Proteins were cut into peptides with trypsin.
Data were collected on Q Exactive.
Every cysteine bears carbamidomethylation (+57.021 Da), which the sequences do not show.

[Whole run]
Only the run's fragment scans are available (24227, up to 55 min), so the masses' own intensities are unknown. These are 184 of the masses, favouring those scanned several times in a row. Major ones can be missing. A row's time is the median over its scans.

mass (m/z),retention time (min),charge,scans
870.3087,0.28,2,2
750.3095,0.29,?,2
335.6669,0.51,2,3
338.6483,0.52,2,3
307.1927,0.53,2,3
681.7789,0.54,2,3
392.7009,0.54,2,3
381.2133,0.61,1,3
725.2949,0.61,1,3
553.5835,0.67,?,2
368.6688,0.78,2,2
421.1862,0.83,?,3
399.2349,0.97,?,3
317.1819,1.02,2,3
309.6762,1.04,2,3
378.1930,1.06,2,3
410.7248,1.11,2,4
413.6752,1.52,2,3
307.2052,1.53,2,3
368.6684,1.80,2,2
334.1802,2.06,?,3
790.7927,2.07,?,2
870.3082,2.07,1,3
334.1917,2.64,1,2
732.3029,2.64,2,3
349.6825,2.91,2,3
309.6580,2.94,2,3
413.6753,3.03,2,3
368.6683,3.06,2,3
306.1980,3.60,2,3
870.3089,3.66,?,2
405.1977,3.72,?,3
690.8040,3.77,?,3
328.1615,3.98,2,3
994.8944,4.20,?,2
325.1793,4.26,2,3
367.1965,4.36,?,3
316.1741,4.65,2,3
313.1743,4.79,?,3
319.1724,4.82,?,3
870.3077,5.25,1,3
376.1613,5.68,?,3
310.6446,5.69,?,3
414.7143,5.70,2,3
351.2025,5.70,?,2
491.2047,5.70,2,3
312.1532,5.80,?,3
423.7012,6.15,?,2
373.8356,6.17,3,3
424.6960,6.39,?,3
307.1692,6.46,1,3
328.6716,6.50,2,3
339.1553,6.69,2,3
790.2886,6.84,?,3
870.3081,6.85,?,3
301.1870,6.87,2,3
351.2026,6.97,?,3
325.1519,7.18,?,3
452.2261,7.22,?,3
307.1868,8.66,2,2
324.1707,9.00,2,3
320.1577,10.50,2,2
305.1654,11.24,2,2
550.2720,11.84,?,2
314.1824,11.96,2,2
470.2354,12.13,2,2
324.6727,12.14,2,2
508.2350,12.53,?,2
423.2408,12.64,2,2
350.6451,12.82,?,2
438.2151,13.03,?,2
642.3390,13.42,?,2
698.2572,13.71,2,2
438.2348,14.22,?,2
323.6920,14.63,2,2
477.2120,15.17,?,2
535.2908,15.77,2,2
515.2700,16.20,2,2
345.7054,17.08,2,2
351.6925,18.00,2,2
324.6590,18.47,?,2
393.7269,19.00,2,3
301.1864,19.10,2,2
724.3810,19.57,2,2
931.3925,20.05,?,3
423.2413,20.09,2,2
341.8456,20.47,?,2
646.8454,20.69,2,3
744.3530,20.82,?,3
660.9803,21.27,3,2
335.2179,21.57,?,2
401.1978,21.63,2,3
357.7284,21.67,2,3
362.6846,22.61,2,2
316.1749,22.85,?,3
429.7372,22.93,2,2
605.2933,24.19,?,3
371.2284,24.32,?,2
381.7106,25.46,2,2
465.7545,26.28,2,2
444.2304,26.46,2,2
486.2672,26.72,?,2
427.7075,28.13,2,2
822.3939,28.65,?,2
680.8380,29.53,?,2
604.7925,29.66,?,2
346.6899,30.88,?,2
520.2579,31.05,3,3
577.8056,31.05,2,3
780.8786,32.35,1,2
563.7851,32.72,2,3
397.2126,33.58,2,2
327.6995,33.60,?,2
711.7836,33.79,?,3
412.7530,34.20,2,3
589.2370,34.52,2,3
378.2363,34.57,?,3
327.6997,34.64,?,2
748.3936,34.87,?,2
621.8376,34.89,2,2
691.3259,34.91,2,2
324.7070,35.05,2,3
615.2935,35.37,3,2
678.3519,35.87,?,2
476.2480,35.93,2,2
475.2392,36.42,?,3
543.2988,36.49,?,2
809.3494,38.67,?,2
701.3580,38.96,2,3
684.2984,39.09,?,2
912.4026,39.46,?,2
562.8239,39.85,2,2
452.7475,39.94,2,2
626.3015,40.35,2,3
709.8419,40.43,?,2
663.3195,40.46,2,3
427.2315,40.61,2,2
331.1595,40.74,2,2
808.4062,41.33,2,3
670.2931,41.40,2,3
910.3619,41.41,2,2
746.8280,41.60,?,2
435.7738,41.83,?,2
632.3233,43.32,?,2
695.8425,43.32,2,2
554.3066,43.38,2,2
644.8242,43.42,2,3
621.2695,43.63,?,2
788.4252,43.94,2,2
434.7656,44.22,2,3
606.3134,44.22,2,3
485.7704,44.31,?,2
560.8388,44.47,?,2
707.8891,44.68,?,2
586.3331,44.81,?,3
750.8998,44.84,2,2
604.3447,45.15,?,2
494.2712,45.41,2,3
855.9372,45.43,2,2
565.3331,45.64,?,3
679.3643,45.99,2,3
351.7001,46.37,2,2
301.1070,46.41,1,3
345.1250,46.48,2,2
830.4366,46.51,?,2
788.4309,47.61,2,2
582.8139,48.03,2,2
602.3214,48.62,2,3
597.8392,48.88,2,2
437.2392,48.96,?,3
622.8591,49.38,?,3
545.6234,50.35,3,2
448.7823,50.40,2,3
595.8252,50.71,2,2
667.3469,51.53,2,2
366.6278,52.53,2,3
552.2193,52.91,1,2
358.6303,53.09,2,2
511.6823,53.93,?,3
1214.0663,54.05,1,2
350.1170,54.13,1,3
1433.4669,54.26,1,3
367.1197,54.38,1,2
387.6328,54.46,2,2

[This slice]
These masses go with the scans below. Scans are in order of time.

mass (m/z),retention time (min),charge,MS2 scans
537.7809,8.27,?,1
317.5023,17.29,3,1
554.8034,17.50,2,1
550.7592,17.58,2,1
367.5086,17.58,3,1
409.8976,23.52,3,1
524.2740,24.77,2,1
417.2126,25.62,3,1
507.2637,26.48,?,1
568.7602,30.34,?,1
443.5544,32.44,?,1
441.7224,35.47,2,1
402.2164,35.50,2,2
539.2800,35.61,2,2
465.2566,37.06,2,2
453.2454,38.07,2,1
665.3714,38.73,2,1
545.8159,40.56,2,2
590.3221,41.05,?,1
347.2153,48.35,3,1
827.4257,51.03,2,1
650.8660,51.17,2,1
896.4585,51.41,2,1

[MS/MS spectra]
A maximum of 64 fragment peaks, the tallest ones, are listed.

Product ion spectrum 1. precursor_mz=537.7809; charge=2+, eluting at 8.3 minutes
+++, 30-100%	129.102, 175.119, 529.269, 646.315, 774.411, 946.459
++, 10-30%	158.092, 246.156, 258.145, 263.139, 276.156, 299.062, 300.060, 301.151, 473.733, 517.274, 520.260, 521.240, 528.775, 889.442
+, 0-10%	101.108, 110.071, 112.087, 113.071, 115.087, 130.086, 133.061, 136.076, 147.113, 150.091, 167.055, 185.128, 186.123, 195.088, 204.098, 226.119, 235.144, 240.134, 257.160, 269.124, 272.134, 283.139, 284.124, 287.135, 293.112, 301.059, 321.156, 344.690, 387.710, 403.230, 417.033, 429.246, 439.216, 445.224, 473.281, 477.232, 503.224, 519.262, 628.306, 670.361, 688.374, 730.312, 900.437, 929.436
Peak assignments: 175.119 (y1), 403.230 (y3), 517.274 (y4), 646.315 (y5), 774.411 (y6), 387.710 (y6(2+)), 889.442 (y7), 445.224 (y7(2+)), 946.459 (y8), 473.733 (y8(2+)), 186.123 (b2), 301.151 (b3), 429.246 (b4), 900.437 (b8), 158.092 (y1-NH3), 272.134 (y2-H2O), 628.306 (y5-H2O), 929.436 (y8-NH3), 283.139 (b3-H2O), 284.124 (b3-NH3), 101.108 (a1), 528.775 (prec-H2O(2+)), 529.269 (prec-NH3(2+)), 240.134 (internal KE-H2O), 258.145 (internal KE), 112.087 (imm. R-NH3)
Leading candidate: KGDKENLDR
Match probability: 99%

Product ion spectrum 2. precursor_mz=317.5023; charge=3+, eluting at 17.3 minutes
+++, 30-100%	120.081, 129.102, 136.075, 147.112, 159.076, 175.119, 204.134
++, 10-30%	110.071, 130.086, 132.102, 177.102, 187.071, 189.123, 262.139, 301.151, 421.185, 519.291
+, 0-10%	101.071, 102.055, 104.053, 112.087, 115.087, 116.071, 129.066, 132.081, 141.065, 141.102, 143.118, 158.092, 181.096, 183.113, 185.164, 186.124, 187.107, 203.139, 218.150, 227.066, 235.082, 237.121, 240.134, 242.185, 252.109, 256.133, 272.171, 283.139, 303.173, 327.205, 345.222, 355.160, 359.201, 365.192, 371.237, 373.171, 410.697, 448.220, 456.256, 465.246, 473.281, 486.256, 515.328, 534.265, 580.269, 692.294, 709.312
Peak assignments: nothing assigned
Leading candidate: no peptide assigned

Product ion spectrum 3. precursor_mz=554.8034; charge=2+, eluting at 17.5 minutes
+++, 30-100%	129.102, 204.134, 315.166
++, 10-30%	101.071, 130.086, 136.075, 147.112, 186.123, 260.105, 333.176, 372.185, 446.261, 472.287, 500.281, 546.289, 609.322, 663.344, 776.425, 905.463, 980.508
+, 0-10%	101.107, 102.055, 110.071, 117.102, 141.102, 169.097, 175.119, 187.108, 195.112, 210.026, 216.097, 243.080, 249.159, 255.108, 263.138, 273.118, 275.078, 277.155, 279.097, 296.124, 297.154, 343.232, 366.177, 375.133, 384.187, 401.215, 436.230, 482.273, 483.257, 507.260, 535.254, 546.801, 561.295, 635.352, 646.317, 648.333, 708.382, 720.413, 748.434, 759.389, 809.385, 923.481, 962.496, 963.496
Peak assignments: 147.112 (y1), 204.134 (y2), 333.176 (y3), 446.261 (y4), 609.322 (y5), 923.481 (y8), 980.508 (y9), 186.123 (b2), 401.215 (b4), 500.281 (b5), 663.344 (b6), 776.425 (b7), 905.463 (b8), 962.496 (b9), 129.102 (y1-H2O), 130.086 (y1-NH3), 187.108 (y2-NH3), 315.166 (y3-H2O), 169.097 (b2-NH3), 384.187 (b4-NH3), 482.273 (b5-H2O), 483.257 (b5-NH3), 646.317 (b6-NH3), 101.107 (a1), 472.287 (a5), 635.352 (a6), 748.434 (a7), 546.289 (prec-NH3(2+)), 216.097 (internal SQ), 249.159 (internal YI-CO), 255.108 (internal GSQ-H2O), 263.138 (internal VY), 273.118 (internal GSQ), 277.155 (internal YI), 372.185 (internal GSQV), 101.071 (imm. Q), 102.055 (imm. E), 136.075 (imm. Y)
Leading candidate: KGSQVYIEGK
Match probability: 99%

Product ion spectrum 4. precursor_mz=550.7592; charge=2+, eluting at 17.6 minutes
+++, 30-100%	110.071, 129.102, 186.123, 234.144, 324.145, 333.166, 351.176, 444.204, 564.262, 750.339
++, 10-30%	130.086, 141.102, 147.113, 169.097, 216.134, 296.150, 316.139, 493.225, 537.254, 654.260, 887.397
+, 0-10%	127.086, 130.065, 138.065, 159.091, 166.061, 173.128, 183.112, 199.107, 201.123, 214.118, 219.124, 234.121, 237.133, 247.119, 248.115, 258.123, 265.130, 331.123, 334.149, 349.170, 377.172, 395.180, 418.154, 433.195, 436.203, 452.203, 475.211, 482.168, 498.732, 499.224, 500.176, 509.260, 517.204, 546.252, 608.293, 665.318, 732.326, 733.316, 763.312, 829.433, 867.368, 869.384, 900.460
Peak assignments: 147.113 (y1), 234.144 (y2), 349.170 (y3), 436.203 (y4), 493.225 (y5), 247.119 (y5(2+)), 564.262 (y6), 750.339 (y7), 887.397 (y8), 444.204 (y8(2+)), 214.118 (b2), 351.176 (b3), 537.254 (b4), 608.293 (b5), 665.318 (b6), 867.368 (b8), 129.102 (y1-H2O), 130.086 (y1-NH3), 216.134 (y2-H2O), 475.211 (y5-H2O), 546.252 (y6-H2O), 732.326 (y7-H2O), 733.316 (y7-NH3), 869.384 (y8-H2O), 334.149 (b3-NH3), 186.123 (a2), 509.260 (a4), 237.133 (internal VH), 258.123 (internal WA), 296.150 (internal HW-CO), 324.145 (internal HW), 331.123 (internal AGSD), 395.180 (internal HWA), 452.203 (internal HWAG), 110.071 (imm. H), 159.091 (imm. W)
Leading candidate: NVHWAGSDSK
Match probability: 99%

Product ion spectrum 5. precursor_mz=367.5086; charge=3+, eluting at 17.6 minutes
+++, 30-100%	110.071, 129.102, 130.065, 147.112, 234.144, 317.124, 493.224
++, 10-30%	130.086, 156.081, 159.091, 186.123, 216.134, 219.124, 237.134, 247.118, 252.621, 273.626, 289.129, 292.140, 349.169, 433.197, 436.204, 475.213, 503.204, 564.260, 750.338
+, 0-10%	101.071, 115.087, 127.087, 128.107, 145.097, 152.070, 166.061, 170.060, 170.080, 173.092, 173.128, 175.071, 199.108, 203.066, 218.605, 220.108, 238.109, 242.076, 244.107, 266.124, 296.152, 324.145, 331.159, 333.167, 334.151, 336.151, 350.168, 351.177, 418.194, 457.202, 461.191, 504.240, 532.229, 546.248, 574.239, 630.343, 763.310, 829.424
Same neutral mass as scan 4, at another charge and at about the same time. Shared peaks include scan 4's y1, y2, y3, y4, y5, y5(2+), y6 and y7.
Peak assignments: 147.112 (y1), 234.144 (y2), 349.169 (y3), 436.204 (y4), 218.605 (y4(2+)), 493.224 (y5), 247.118 (y5(2+)), 564.260 (y6), 750.338 (y7), 351.177 (b3), 129.102 (y1-H2O), 130.086 (y1-NH3), 216.134 (y2-H2O), 331.159 (y3-H2O), 418.194 (y4-H2O), 475.213 (y5-H2O), 238.109 (y5-H2O(2+)), 546.248 (y6-H2O), 273.626 (y6-H2O(2+)), 334.151 (b3-NH3), 186.123 (a2), 175.071 (internal SD-CO), 203.066 (internal SD), 237.134 (internal VH), 296.152 (internal HW-CO), 324.145 (internal HW), 110.071 (imm. H), 159.091 (imm. W)
Leading candidate: NVHWAGSDSK
Match probability: 99%

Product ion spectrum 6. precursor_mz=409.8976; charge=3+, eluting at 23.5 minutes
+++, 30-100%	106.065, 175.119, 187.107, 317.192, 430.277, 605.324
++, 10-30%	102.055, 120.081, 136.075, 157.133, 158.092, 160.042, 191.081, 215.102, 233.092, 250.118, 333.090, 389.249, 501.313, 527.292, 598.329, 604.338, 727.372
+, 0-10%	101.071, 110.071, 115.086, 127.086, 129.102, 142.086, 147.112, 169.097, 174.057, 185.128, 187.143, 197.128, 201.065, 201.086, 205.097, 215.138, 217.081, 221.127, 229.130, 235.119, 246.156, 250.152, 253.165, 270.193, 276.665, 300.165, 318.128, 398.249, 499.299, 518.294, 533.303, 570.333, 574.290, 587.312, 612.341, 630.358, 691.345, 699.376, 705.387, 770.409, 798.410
Peak assignments: 175.119 (y1), 246.156 (y2), 317.192 (y3), 430.277 (y4), 501.313 (y5), 630.358 (y6), 270.193 (b2), 398.249 (b3), 527.292 (b4), 598.329 (b5), 727.372 (b6), 798.410 (b7), 158.092 (y1-NH3), 229.130 (y2-NH3), 300.165 (y3-NH3), 612.341 (y6-H2O), 253.165 (b2-NH3), 127.086 (b2-NH3(2+)), 499.299 (a4), 570.333 (a5), 699.376 (a6), 770.409 (a7), 101.071 (imm. Q), 102.055 (imm. E)
Leading candidate: LRQEAEALAAR
Match probability: 99%

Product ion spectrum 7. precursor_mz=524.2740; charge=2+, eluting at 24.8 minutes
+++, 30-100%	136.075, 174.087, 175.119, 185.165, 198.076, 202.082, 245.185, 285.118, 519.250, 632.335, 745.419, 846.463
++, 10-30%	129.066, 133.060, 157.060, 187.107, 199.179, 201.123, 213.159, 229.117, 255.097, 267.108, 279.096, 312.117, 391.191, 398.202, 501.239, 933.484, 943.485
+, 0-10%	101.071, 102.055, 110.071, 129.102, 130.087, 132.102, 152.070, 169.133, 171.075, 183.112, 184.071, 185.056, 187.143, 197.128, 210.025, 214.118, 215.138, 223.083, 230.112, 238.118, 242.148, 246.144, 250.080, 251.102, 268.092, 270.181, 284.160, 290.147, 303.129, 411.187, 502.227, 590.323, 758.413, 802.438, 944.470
Peak assignments: 175.119 (y1), 290.147 (y2), 391.191 (y3), 519.250 (y4), 632.335 (y5), 745.419 (y6), 846.463 (y7), 202.082 (b2), 303.129 (b3), 501.239 (y4-H2O), 502.227 (y4-NH3), 184.071 (b2-H2O), 185.056 (b2-NH3), 285.118 (b3-H2O), 398.202 (b4-H2O), 174.087 (a2), 187.143 (internal TL-CO), 197.128 (internal TL-H2O), 215.138 (internal TL), 230.112 (internal QT), 242.148 (internal IQ), 101.071 (imm. Q)
Leading candidate: NSTLIQTDR
Match probability: 99%

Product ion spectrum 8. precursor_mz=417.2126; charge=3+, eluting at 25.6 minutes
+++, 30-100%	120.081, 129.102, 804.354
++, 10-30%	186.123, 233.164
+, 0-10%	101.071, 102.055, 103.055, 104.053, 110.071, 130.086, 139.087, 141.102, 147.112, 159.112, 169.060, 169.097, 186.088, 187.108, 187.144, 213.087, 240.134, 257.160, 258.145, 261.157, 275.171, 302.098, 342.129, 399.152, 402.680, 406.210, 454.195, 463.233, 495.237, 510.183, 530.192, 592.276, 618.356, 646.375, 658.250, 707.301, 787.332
Peak assignments: 147.112 (y1), 275.171 (y2), 406.210 (y3), 463.233 (y4), 592.276 (y5), 707.301 (y6), 804.354 (y7), 402.680 (y7(2+)), 495.237 (y9(2+)), 261.157 (b2), 129.102 (y1-H2O), 130.086 (y1-NH3), 257.160 (y2-H2O), 258.145 (y2-NH3), 787.332 (y7-NH3), 233.164 (a2), 186.123 (internal GK), 213.087 (internal PD), 302.098 (internal DEG), 342.129 (internal PDE), 399.152 (internal PDEG), 530.192 (internal PDEGM), 658.250 (internal PDEGMQ), 101.071 (imm. Q), 102.055 (imm. E), 104.053 (imm. M), 120.081 (imm. F)
Leading candidate: FIGKPDEGMQK
Match probability: 99%

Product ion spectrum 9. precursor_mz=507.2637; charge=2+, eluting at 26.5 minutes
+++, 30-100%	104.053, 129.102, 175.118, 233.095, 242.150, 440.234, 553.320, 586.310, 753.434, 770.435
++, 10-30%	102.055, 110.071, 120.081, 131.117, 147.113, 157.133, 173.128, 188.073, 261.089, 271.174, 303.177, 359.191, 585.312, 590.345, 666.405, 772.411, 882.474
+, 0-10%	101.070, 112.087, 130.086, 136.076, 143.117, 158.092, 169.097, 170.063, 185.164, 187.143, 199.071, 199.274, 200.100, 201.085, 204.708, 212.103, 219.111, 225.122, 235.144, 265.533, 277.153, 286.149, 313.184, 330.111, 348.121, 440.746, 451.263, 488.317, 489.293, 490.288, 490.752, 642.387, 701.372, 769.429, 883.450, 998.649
Peak assignments: 175.118 (y1), 303.177 (y2), 440.234 (y3), 553.320 (y4), 666.405 (y5), 753.434 (y6), 882.474 (y7), 261.089 (b2), 348.121 (b3), 158.092 (y1-NH3), 286.149 (y2-NH3), 330.111 (b3-H2O), 233.095 (a2), 451.263 (internal SLLH), 101.070 (imm. Q), 102.055 (imm. E), 104.053 (imm. M), 110.071 (imm. H), 112.087 (imm. R-NH3)
Leading candidate: MESLLHQR
Match probability: 99%

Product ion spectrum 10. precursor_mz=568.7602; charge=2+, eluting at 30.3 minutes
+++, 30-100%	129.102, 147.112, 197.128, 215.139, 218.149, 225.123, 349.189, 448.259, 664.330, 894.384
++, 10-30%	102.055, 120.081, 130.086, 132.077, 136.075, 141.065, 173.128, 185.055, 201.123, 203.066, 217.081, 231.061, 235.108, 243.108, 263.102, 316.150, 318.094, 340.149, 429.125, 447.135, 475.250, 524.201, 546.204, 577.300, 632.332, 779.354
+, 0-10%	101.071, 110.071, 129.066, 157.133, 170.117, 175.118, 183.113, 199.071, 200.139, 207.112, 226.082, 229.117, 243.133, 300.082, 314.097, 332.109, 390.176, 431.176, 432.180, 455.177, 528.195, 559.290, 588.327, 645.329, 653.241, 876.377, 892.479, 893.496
Peak assignments: 147.112 (y1), 218.149 (y2), 349.189 (y3), 448.259 (y4), 577.300 (y5), 664.330 (y6), 779.354 (y7), 894.384 (y8), 243.133 (b2), 129.102 (y1-H2O), 130.086 (y1-NH3), 200.139 (y2-H2O), 201.123 (y2-NH3), 559.290 (y5-H2O), 876.377 (y8-H2O), 225.123 (b2-H2O), 340.149 (b3-H2O), 455.177 (b4-H2O), 102.055 (a1), 215.139 (a2), 185.055 (internal DS-H2O), 199.071 (internal SE-H2O), 203.066 (internal DS), 217.081 (internal SE), 229.117 (internal LD), 231.061 (internal DD), 300.082 (internal DDS-H2O), 314.097 (internal DSE-H2O), 316.150 (internal SEV), 318.094 (internal DDS), 332.109 (internal DSE), 431.176 (internal LDDS), 447.135 (internal DDSE)
Leading candidate: ELDDSEVMAK
Match probability: 99%

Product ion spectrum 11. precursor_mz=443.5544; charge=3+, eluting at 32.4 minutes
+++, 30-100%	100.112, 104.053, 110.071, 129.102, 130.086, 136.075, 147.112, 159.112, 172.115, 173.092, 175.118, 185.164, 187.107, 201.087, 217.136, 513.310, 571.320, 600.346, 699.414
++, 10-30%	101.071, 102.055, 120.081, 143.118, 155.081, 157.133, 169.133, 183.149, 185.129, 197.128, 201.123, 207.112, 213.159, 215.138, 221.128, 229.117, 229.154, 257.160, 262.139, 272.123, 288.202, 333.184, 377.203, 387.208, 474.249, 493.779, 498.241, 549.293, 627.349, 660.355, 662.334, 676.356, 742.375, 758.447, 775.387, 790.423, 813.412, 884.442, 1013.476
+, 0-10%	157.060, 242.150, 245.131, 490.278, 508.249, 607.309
Peak assignments: 147.112 (y1), 377.203 (y3), 490.278 (y4), 627.349 (y5), 742.375 (y6), 813.412 (y7), 884.442 (y8), 1013.476 (y9), 245.131 (b2), 129.102 (y1-H2O), 130.086 (y1-NH3), 498.241 (b5-H2O), 217.136 (a2), 272.123 (internal AEA), 102.055 (imm. E), 104.053 (imm. M), 110.071 (imm. H)
Leading candidate: MLAEAADHLTEK
Match probability: 99%

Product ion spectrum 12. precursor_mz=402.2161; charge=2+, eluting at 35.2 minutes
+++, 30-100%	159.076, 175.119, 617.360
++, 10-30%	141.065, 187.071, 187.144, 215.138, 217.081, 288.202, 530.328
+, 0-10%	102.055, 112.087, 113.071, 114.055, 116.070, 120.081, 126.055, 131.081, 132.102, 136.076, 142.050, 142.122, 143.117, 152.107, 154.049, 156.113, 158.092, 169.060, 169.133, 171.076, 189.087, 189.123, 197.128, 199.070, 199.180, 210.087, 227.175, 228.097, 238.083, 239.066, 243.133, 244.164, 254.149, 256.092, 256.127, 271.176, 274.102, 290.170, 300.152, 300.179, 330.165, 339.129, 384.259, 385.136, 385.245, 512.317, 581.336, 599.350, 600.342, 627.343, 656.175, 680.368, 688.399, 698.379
Peak assignments: 175.119 (y1), 288.202 (y2), 530.328 (y4), 617.360 (y5), 688.399 (y6), 187.071 (b2), 274.102 (b3), 158.092 (y1-NH3), 271.176 (y2-NH3), 384.259 (y3-NH3), 512.317 (y4-H2O), 599.350 (y5-H2O), 300.179 (y5-H2O(2+)), 169.060 (b2-H2O), 256.092 (b3-H2O), 385.136 (b4-H2O), 159.076 (a2), 189.087 (internal SE-CO), 199.070 (internal SE-H2O), 199.180 (internal LL-CO), 215.138 (internal EL-CO), 217.081 (internal SE), 227.175 (internal LL), 243.133 (internal EL), 330.165 (internal SEL), 102.055 (imm. E), 112.087 (imm. R-NH3)
Leading candidate: DASELLR
Match probability: 95%

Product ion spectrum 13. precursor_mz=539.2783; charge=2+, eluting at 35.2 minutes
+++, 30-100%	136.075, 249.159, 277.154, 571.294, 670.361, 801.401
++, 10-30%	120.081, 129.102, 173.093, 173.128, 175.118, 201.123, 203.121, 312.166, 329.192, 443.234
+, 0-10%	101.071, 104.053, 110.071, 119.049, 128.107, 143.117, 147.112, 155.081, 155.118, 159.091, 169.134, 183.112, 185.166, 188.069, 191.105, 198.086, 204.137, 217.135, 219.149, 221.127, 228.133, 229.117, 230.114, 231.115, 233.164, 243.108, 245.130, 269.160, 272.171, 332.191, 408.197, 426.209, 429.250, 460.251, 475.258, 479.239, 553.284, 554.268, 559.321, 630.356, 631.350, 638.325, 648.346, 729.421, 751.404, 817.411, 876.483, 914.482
Peak assignments: 175.118 (y1), 329.192 (y3), 443.234 (y4), 571.294 (y5), 670.361 (y6), 801.401 (y7), 914.482 (y8), 277.154 (b2), 408.197 (b3), 312.166 (y3-NH3), 426.209 (y4-NH3), 554.268 (y5-NH3), 249.159 (a2), 155.081 (internal PG), 203.121 (internal MV-CO), 217.135 (internal LM-CO), 228.133 (internal VQ), 231.115 (internal MV), 243.108 (internal QN), 245.130 (internal LM), 101.071 (imm. Q), 104.053 (imm. M), 136.075 (imm. Y)
Leading candidate: YLMVQNPGR
Match probability: 99%

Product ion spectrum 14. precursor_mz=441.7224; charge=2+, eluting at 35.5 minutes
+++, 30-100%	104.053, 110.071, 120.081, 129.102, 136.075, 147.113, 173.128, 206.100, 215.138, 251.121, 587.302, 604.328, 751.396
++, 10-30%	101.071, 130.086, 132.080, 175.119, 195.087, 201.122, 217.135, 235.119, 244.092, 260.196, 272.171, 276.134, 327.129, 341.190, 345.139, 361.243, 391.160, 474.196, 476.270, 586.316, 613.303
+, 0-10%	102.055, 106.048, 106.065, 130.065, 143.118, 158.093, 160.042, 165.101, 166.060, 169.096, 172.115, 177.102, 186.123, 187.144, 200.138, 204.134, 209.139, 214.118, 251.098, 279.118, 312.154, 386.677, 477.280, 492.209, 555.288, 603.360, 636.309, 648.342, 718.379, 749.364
Peak assignments: 147.113 (y1), 260.196 (y2), 361.243 (y3), 476.270 (y4), 604.328 (y5), 751.396 (y6), 279.118 (b2), 129.102 (y1-H2O), 130.086 (y1-NH3), 586.316 (y5-H2O), 587.302 (y5-NH3), 251.121 (a2), 187.144 (internal TL-CO), 215.138 (internal TL), 244.092 (internal QD), 276.134 (internal FQ), 327.129 (internal QDT-H2O), 345.139 (internal QDT), 391.160 (internal FQD), 492.209 (internal FQDT), 101.071 (imm. Q), 104.053 (imm. M), 120.081 (imm. F)
Leading candidate: MFQDTLK
Match probability: 99%
Another precursor seems to contribute: SLPHVNVGTIGHVDHGK [z=4] - 201.122 (b2), 204.134 (y2), 341.190 (y3), 555.288 (y5), 648.342 (b6), 749.364 (y7)

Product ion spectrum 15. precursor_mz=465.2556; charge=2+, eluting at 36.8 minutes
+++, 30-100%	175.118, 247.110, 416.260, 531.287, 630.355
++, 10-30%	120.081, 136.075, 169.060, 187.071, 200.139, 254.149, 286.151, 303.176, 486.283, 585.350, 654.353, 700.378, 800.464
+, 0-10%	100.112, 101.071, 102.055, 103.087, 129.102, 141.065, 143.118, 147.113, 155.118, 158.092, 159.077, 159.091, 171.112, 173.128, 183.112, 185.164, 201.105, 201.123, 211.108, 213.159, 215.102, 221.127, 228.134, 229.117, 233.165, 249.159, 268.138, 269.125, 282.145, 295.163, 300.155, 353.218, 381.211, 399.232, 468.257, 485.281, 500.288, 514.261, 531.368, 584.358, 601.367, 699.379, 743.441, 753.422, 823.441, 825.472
Peak assignments: 175.118 (y1), 303.176 (y2), 416.260 (y3), 531.287 (y4), 630.355 (y5), 743.441 (y6), 800.464 (y7), 187.071 (b2), 300.155 (b3), 158.092 (y1-NH3), 286.151 (y2-NH3), 399.232 (y3-NH3), 169.060 (b2-H2O), 282.145 (b3-H2O), 381.211 (b4-H2O), 102.055 (a1), 159.077 (a2), 143.118 (internal GL-CO), 171.112 (internal GL), 185.164 (internal LV-CO), 201.123 (internal DI-CO), 213.159 (internal LV), 215.102 (internal VD), 229.117 (internal DI), 101.071 (imm. Q)
Leading candidate: EGLVDIQR
Match probability: 99%

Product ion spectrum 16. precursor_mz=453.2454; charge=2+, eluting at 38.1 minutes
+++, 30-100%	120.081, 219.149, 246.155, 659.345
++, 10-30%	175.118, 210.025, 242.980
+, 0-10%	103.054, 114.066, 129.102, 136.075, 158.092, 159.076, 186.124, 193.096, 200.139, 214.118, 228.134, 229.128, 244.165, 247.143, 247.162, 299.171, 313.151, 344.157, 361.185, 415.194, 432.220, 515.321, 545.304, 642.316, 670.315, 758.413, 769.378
Peak assignments: 175.118 (y1), 246.155 (y2), 432.220 (y4), 659.345 (y6), 758.413 (y7), 247.143 (b2), 361.185 (b3), 545.304 (b5), 158.092 (y1-NH3), 229.128 (y2-NH3), 415.194 (y4-NH3), 344.157 (b3-NH3), 219.149 (a2), 186.124 (internal VN-CO), 200.139 (internal NL-CO), 214.118 (internal VN), 228.134 (internal NL), 299.171 (internal NLA), 120.081 (imm. F)
Leading candidate: FVNLADAR
Match probability: 99%

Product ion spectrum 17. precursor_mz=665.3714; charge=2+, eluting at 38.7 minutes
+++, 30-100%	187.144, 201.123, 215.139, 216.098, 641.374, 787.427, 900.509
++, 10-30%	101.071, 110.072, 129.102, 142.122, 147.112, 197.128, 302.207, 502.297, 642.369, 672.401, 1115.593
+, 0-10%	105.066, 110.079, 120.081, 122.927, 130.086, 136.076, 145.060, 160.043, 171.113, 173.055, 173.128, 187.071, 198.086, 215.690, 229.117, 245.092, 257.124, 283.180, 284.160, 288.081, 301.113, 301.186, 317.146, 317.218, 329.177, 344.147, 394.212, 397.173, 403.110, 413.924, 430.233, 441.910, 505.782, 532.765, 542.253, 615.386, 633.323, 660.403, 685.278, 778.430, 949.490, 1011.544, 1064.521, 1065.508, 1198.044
Peak assignments: 147.112 (y1), 317.218 (y3), 502.297 (y5), 615.386 (y6), 672.401 (y7), 787.427 (y8), 394.212 (y8(2+)), 900.509 (y9), 1115.593 (y11), 215.139 (b2), 430.233 (b4), 129.102 (y1-H2O), 130.086 (y1-NH3), 1011.544 (y10-NH3), 197.128 (b2-H2O), 284.160 (b3-H2O), 187.144 (a2), 145.060 (internal N(+0.98)G-CO), 171.113 (internal GL), 173.055 (internal N(+0.98)G), 198.086 (internal SQ-H2O), 201.123 (internal IN(+0.98)-CO), 216.098 (internal SQ), 229.117 (internal IN(+0.98)), 257.124 (internal GQA), 317.146 (internal TSQ), 101.071 (imm. Q)
Leading candidate: LTSQIN(+0.98)GLGQAVK
Match probability: 99%

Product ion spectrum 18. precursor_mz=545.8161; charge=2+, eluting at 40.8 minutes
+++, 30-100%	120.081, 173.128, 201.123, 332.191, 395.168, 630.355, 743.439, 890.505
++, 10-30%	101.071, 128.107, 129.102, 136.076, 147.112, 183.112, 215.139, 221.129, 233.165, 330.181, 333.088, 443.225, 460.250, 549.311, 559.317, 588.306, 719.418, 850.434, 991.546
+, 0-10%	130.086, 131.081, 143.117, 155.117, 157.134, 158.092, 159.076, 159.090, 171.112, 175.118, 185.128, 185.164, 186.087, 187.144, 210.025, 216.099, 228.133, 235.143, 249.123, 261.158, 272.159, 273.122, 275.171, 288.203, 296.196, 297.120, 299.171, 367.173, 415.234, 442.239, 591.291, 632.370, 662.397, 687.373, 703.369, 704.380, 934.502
Peak assignments: 147.112 (y1), 275.171 (y2), 332.191 (y3), 460.250 (y4), 559.317 (y5), 630.355 (y6), 743.439 (y7), 890.505 (y8), 991.546 (y9), 201.123 (b2), 129.102 (y1-H2O), 130.086 (y1-NH3), 442.239 (y4-H2O), 443.225 (y4-NH3), 183.112 (b2-H2O), 330.181 (b3-H2O), 173.128 (a2), 143.117 (internal AV-CO), 157.134 (internal IA-CO), 158.092 (internal QG-CO), 171.112 (internal AV), 185.128 (internal IA), 186.087 (internal QG), 221.129 (internal TF-CO), 228.133 (internal VQ), 233.165 (internal FI-CO), 249.123 (internal TF), 261.158 (internal FI), 299.171 (internal AVQ), 101.071 (imm. Q), 120.081 (imm. F)
Leading candidate: VTFIAVQGQK
Match probability: 99%

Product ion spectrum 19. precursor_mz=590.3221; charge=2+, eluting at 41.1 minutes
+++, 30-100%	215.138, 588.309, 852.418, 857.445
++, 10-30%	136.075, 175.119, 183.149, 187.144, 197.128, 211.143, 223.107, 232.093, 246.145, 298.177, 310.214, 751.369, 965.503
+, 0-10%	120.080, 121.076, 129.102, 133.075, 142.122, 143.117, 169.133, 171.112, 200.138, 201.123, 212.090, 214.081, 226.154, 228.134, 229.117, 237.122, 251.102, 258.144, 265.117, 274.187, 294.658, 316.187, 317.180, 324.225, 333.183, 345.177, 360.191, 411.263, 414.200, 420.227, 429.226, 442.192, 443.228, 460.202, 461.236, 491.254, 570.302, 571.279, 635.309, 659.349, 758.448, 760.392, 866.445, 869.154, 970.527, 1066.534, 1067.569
Peak assignments: 175.119 (y1), 333.183 (y3), 491.254 (y5), 588.309 (y6), 294.658 (y6(2+)), 751.369 (y7), 852.418 (y8), 965.503 (y9), 215.138 (b2), 570.302 (y6-H2O), 571.279 (y6-NH3), 197.128 (b2-H2O), 310.214 (b3-H2O), 411.263 (b4-H2O), 187.144 (a2), 237.122 (internal TY-CO), 265.117 (internal TY), 298.177 (internal TIT-H2O), 316.187 (internal TIT), 414.200 (internal PASTG), 136.075 (imm. Y)
Leading candidate: LTITYPASTGR
Match probability: 99%
Another precursor seems to contribute: LPLPTAQGEVR [z=2] - 211.143 (b2), 274.187 (y2), 324.225 (b3), 659.349 (y6), 760.392 (y7), 857.445 (y8), 970.527 (y9)

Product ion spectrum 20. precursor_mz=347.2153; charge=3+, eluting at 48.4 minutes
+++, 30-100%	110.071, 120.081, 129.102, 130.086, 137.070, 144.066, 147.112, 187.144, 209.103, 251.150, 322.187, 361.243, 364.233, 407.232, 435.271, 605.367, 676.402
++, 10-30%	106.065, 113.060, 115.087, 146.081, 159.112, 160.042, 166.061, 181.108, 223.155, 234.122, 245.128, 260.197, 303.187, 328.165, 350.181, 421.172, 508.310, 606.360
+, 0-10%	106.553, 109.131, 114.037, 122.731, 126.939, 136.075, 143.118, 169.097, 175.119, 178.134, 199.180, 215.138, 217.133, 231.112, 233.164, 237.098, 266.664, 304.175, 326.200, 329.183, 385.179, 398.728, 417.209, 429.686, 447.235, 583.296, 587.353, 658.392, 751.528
Peak assignments: 147.112 (y1), 260.197 (y2), 361.243 (y3), 508.310 (y4), 605.367 (y5), 303.187 (y5(2+)), 676.402 (y6), 407.232 (y7(2+)), 364.233 (b3), 435.271 (b4), 266.664 (b5(2+)), 129.102 (y1-H2O), 130.086 (y1-NH3), 587.353 (y5-H2O), 658.392 (y6-H2O), 199.180 (a2), 169.097 (internal AP), 181.108 (internal HA-CO), 187.144 (internal TL-CO), 209.103 (internal HA), 215.138 (internal TL), 217.133 (internal PF-CO), 223.155 (internal LH-CO), 245.128 (internal PF), 251.150 (internal LH), 322.187 (internal LHA), 417.209 (internal APFT), 110.071 (imm. H), 120.081 (imm. F)
Leading candidate: LLHAPFTLK
Match probability: 99%

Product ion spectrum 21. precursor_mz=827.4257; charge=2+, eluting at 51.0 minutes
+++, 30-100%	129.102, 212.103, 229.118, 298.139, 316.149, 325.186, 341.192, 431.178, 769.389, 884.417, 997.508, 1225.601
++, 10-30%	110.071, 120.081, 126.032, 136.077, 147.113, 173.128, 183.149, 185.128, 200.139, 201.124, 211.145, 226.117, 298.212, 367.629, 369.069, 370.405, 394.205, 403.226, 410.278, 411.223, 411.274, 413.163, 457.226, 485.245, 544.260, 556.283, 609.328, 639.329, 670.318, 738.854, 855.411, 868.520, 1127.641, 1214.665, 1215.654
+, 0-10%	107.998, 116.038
Peak assignments: 147.113 (y1), 341.192 (y3), 485.245 (y5), 556.283 (y6), 670.318 (y7), 769.389 (y8), 884.417 (y9), 997.508 (y10), 1225.601 (y12), 229.118 (b2), 316.149 (b3), 544.260 (b5), 129.102 (y1-H2O), 298.139 (b3-H2O), 411.223 (b4-H2O), 639.329 (b6-H2O), 201.124 (a2), 431.178 (internal DSID), 457.226 (internal DILD), 110.071 (imm. H)
Leading candidate: IDSIDILDVNAGSHGK
Match probability: 99%

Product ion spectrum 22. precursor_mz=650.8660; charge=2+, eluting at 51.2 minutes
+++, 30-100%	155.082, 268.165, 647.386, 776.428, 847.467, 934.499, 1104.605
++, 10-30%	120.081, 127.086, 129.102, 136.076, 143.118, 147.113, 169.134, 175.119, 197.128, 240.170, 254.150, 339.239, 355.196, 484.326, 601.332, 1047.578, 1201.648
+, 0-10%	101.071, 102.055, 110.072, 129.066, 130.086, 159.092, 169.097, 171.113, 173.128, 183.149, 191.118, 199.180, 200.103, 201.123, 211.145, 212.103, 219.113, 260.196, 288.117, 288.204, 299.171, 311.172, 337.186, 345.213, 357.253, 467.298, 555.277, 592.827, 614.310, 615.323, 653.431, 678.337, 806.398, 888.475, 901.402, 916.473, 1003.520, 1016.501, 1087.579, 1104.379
Peak assignments: 175.119 (y1), 288.204 (y2), 484.326 (y4), 647.386 (y5), 776.428 (y6), 847.467 (y7), 934.499 (y8), 1047.578 (y9), 1104.605 (y10), 1201.648 (y11), 601.332 (y11(2+)), 197.128 (b2), 254.150 (b3), 467.298 (y4-NH3), 1087.579 (y10-NH3), 169.134 (a2), 127.086 (internal PG-CO), 143.118 (internal GL-CO), 155.082 (internal PG), 171.113 (internal GL), 173.128 (internal LS-CO), 201.123 (internal LS), 268.165 (internal PGL), 288.117 (internal SAE), 355.196 (internal PGLS), 555.277 (internal PGLSAE), 102.055 (imm. E), 136.076 (imm. Y)
Leading candidate: VPGLSAEYPVIR
Match probability: 99%

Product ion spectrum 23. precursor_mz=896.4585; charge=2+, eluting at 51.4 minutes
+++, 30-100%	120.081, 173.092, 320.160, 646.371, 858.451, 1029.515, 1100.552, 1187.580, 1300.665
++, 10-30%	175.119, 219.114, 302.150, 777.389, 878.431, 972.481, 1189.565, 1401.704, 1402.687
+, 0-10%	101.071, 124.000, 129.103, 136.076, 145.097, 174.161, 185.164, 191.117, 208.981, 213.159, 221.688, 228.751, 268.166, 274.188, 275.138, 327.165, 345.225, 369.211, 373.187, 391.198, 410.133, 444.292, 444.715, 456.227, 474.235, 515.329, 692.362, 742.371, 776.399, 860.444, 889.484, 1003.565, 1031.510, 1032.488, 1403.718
Peak assignments: 175.119 (y1), 274.188 (y2), 345.225 (y3), 444.292 (y4), 515.329 (y5), 646.371 (y6), 858.451 (y8), 1029.515 (y10), 1100.552 (y11), 1187.580 (y12), 1300.665 (y13), 1401.704 (y14), 173.092 (b2), 320.160 (b3), 391.198 (b4), 692.362 (b7), 1031.510 (b11), 302.150 (b3-H2O), 373.187 (b4-H2O), 474.235 (b5-H2O), 145.097 (a2), 191.117 (internal AF-CO), 219.114 (internal AF), 120.081 (imm. F)
Leading candidate: TAFATLSAGNPDMAVAVR
Match probability: 99%

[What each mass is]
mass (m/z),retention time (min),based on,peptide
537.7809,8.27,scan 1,KGDKENLDR
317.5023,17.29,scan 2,unknown
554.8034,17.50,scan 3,KGSQVYIEGK
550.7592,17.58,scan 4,NVHWAGSDSK
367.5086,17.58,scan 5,NVHWAGSDSK
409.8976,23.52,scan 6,LRQEAEALAAR
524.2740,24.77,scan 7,NSTLIQTDR
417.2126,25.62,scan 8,FIGKPDEGMQK
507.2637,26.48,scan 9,MESLLHQR
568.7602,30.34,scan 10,ELDDSEVMAK
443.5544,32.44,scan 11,MLAEAADHLTEK
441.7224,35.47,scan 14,MFQDTLK
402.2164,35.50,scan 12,DASELLR
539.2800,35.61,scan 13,YLMVQNPGR
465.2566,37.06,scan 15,EGLVDIQR
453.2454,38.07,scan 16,FVNLADAR
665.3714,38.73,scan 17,LTSQIN(+0.98)GLGQAVK
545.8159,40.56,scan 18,VTFIAVQGQK
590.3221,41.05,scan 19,LTITYPASTGR
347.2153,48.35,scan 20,LLHAPFTLK
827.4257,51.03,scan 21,IDSIDILDVNAGSHGK
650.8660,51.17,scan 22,VPGLSAEYPVIR
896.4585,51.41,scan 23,TAFATLSAGNPDMAVAVR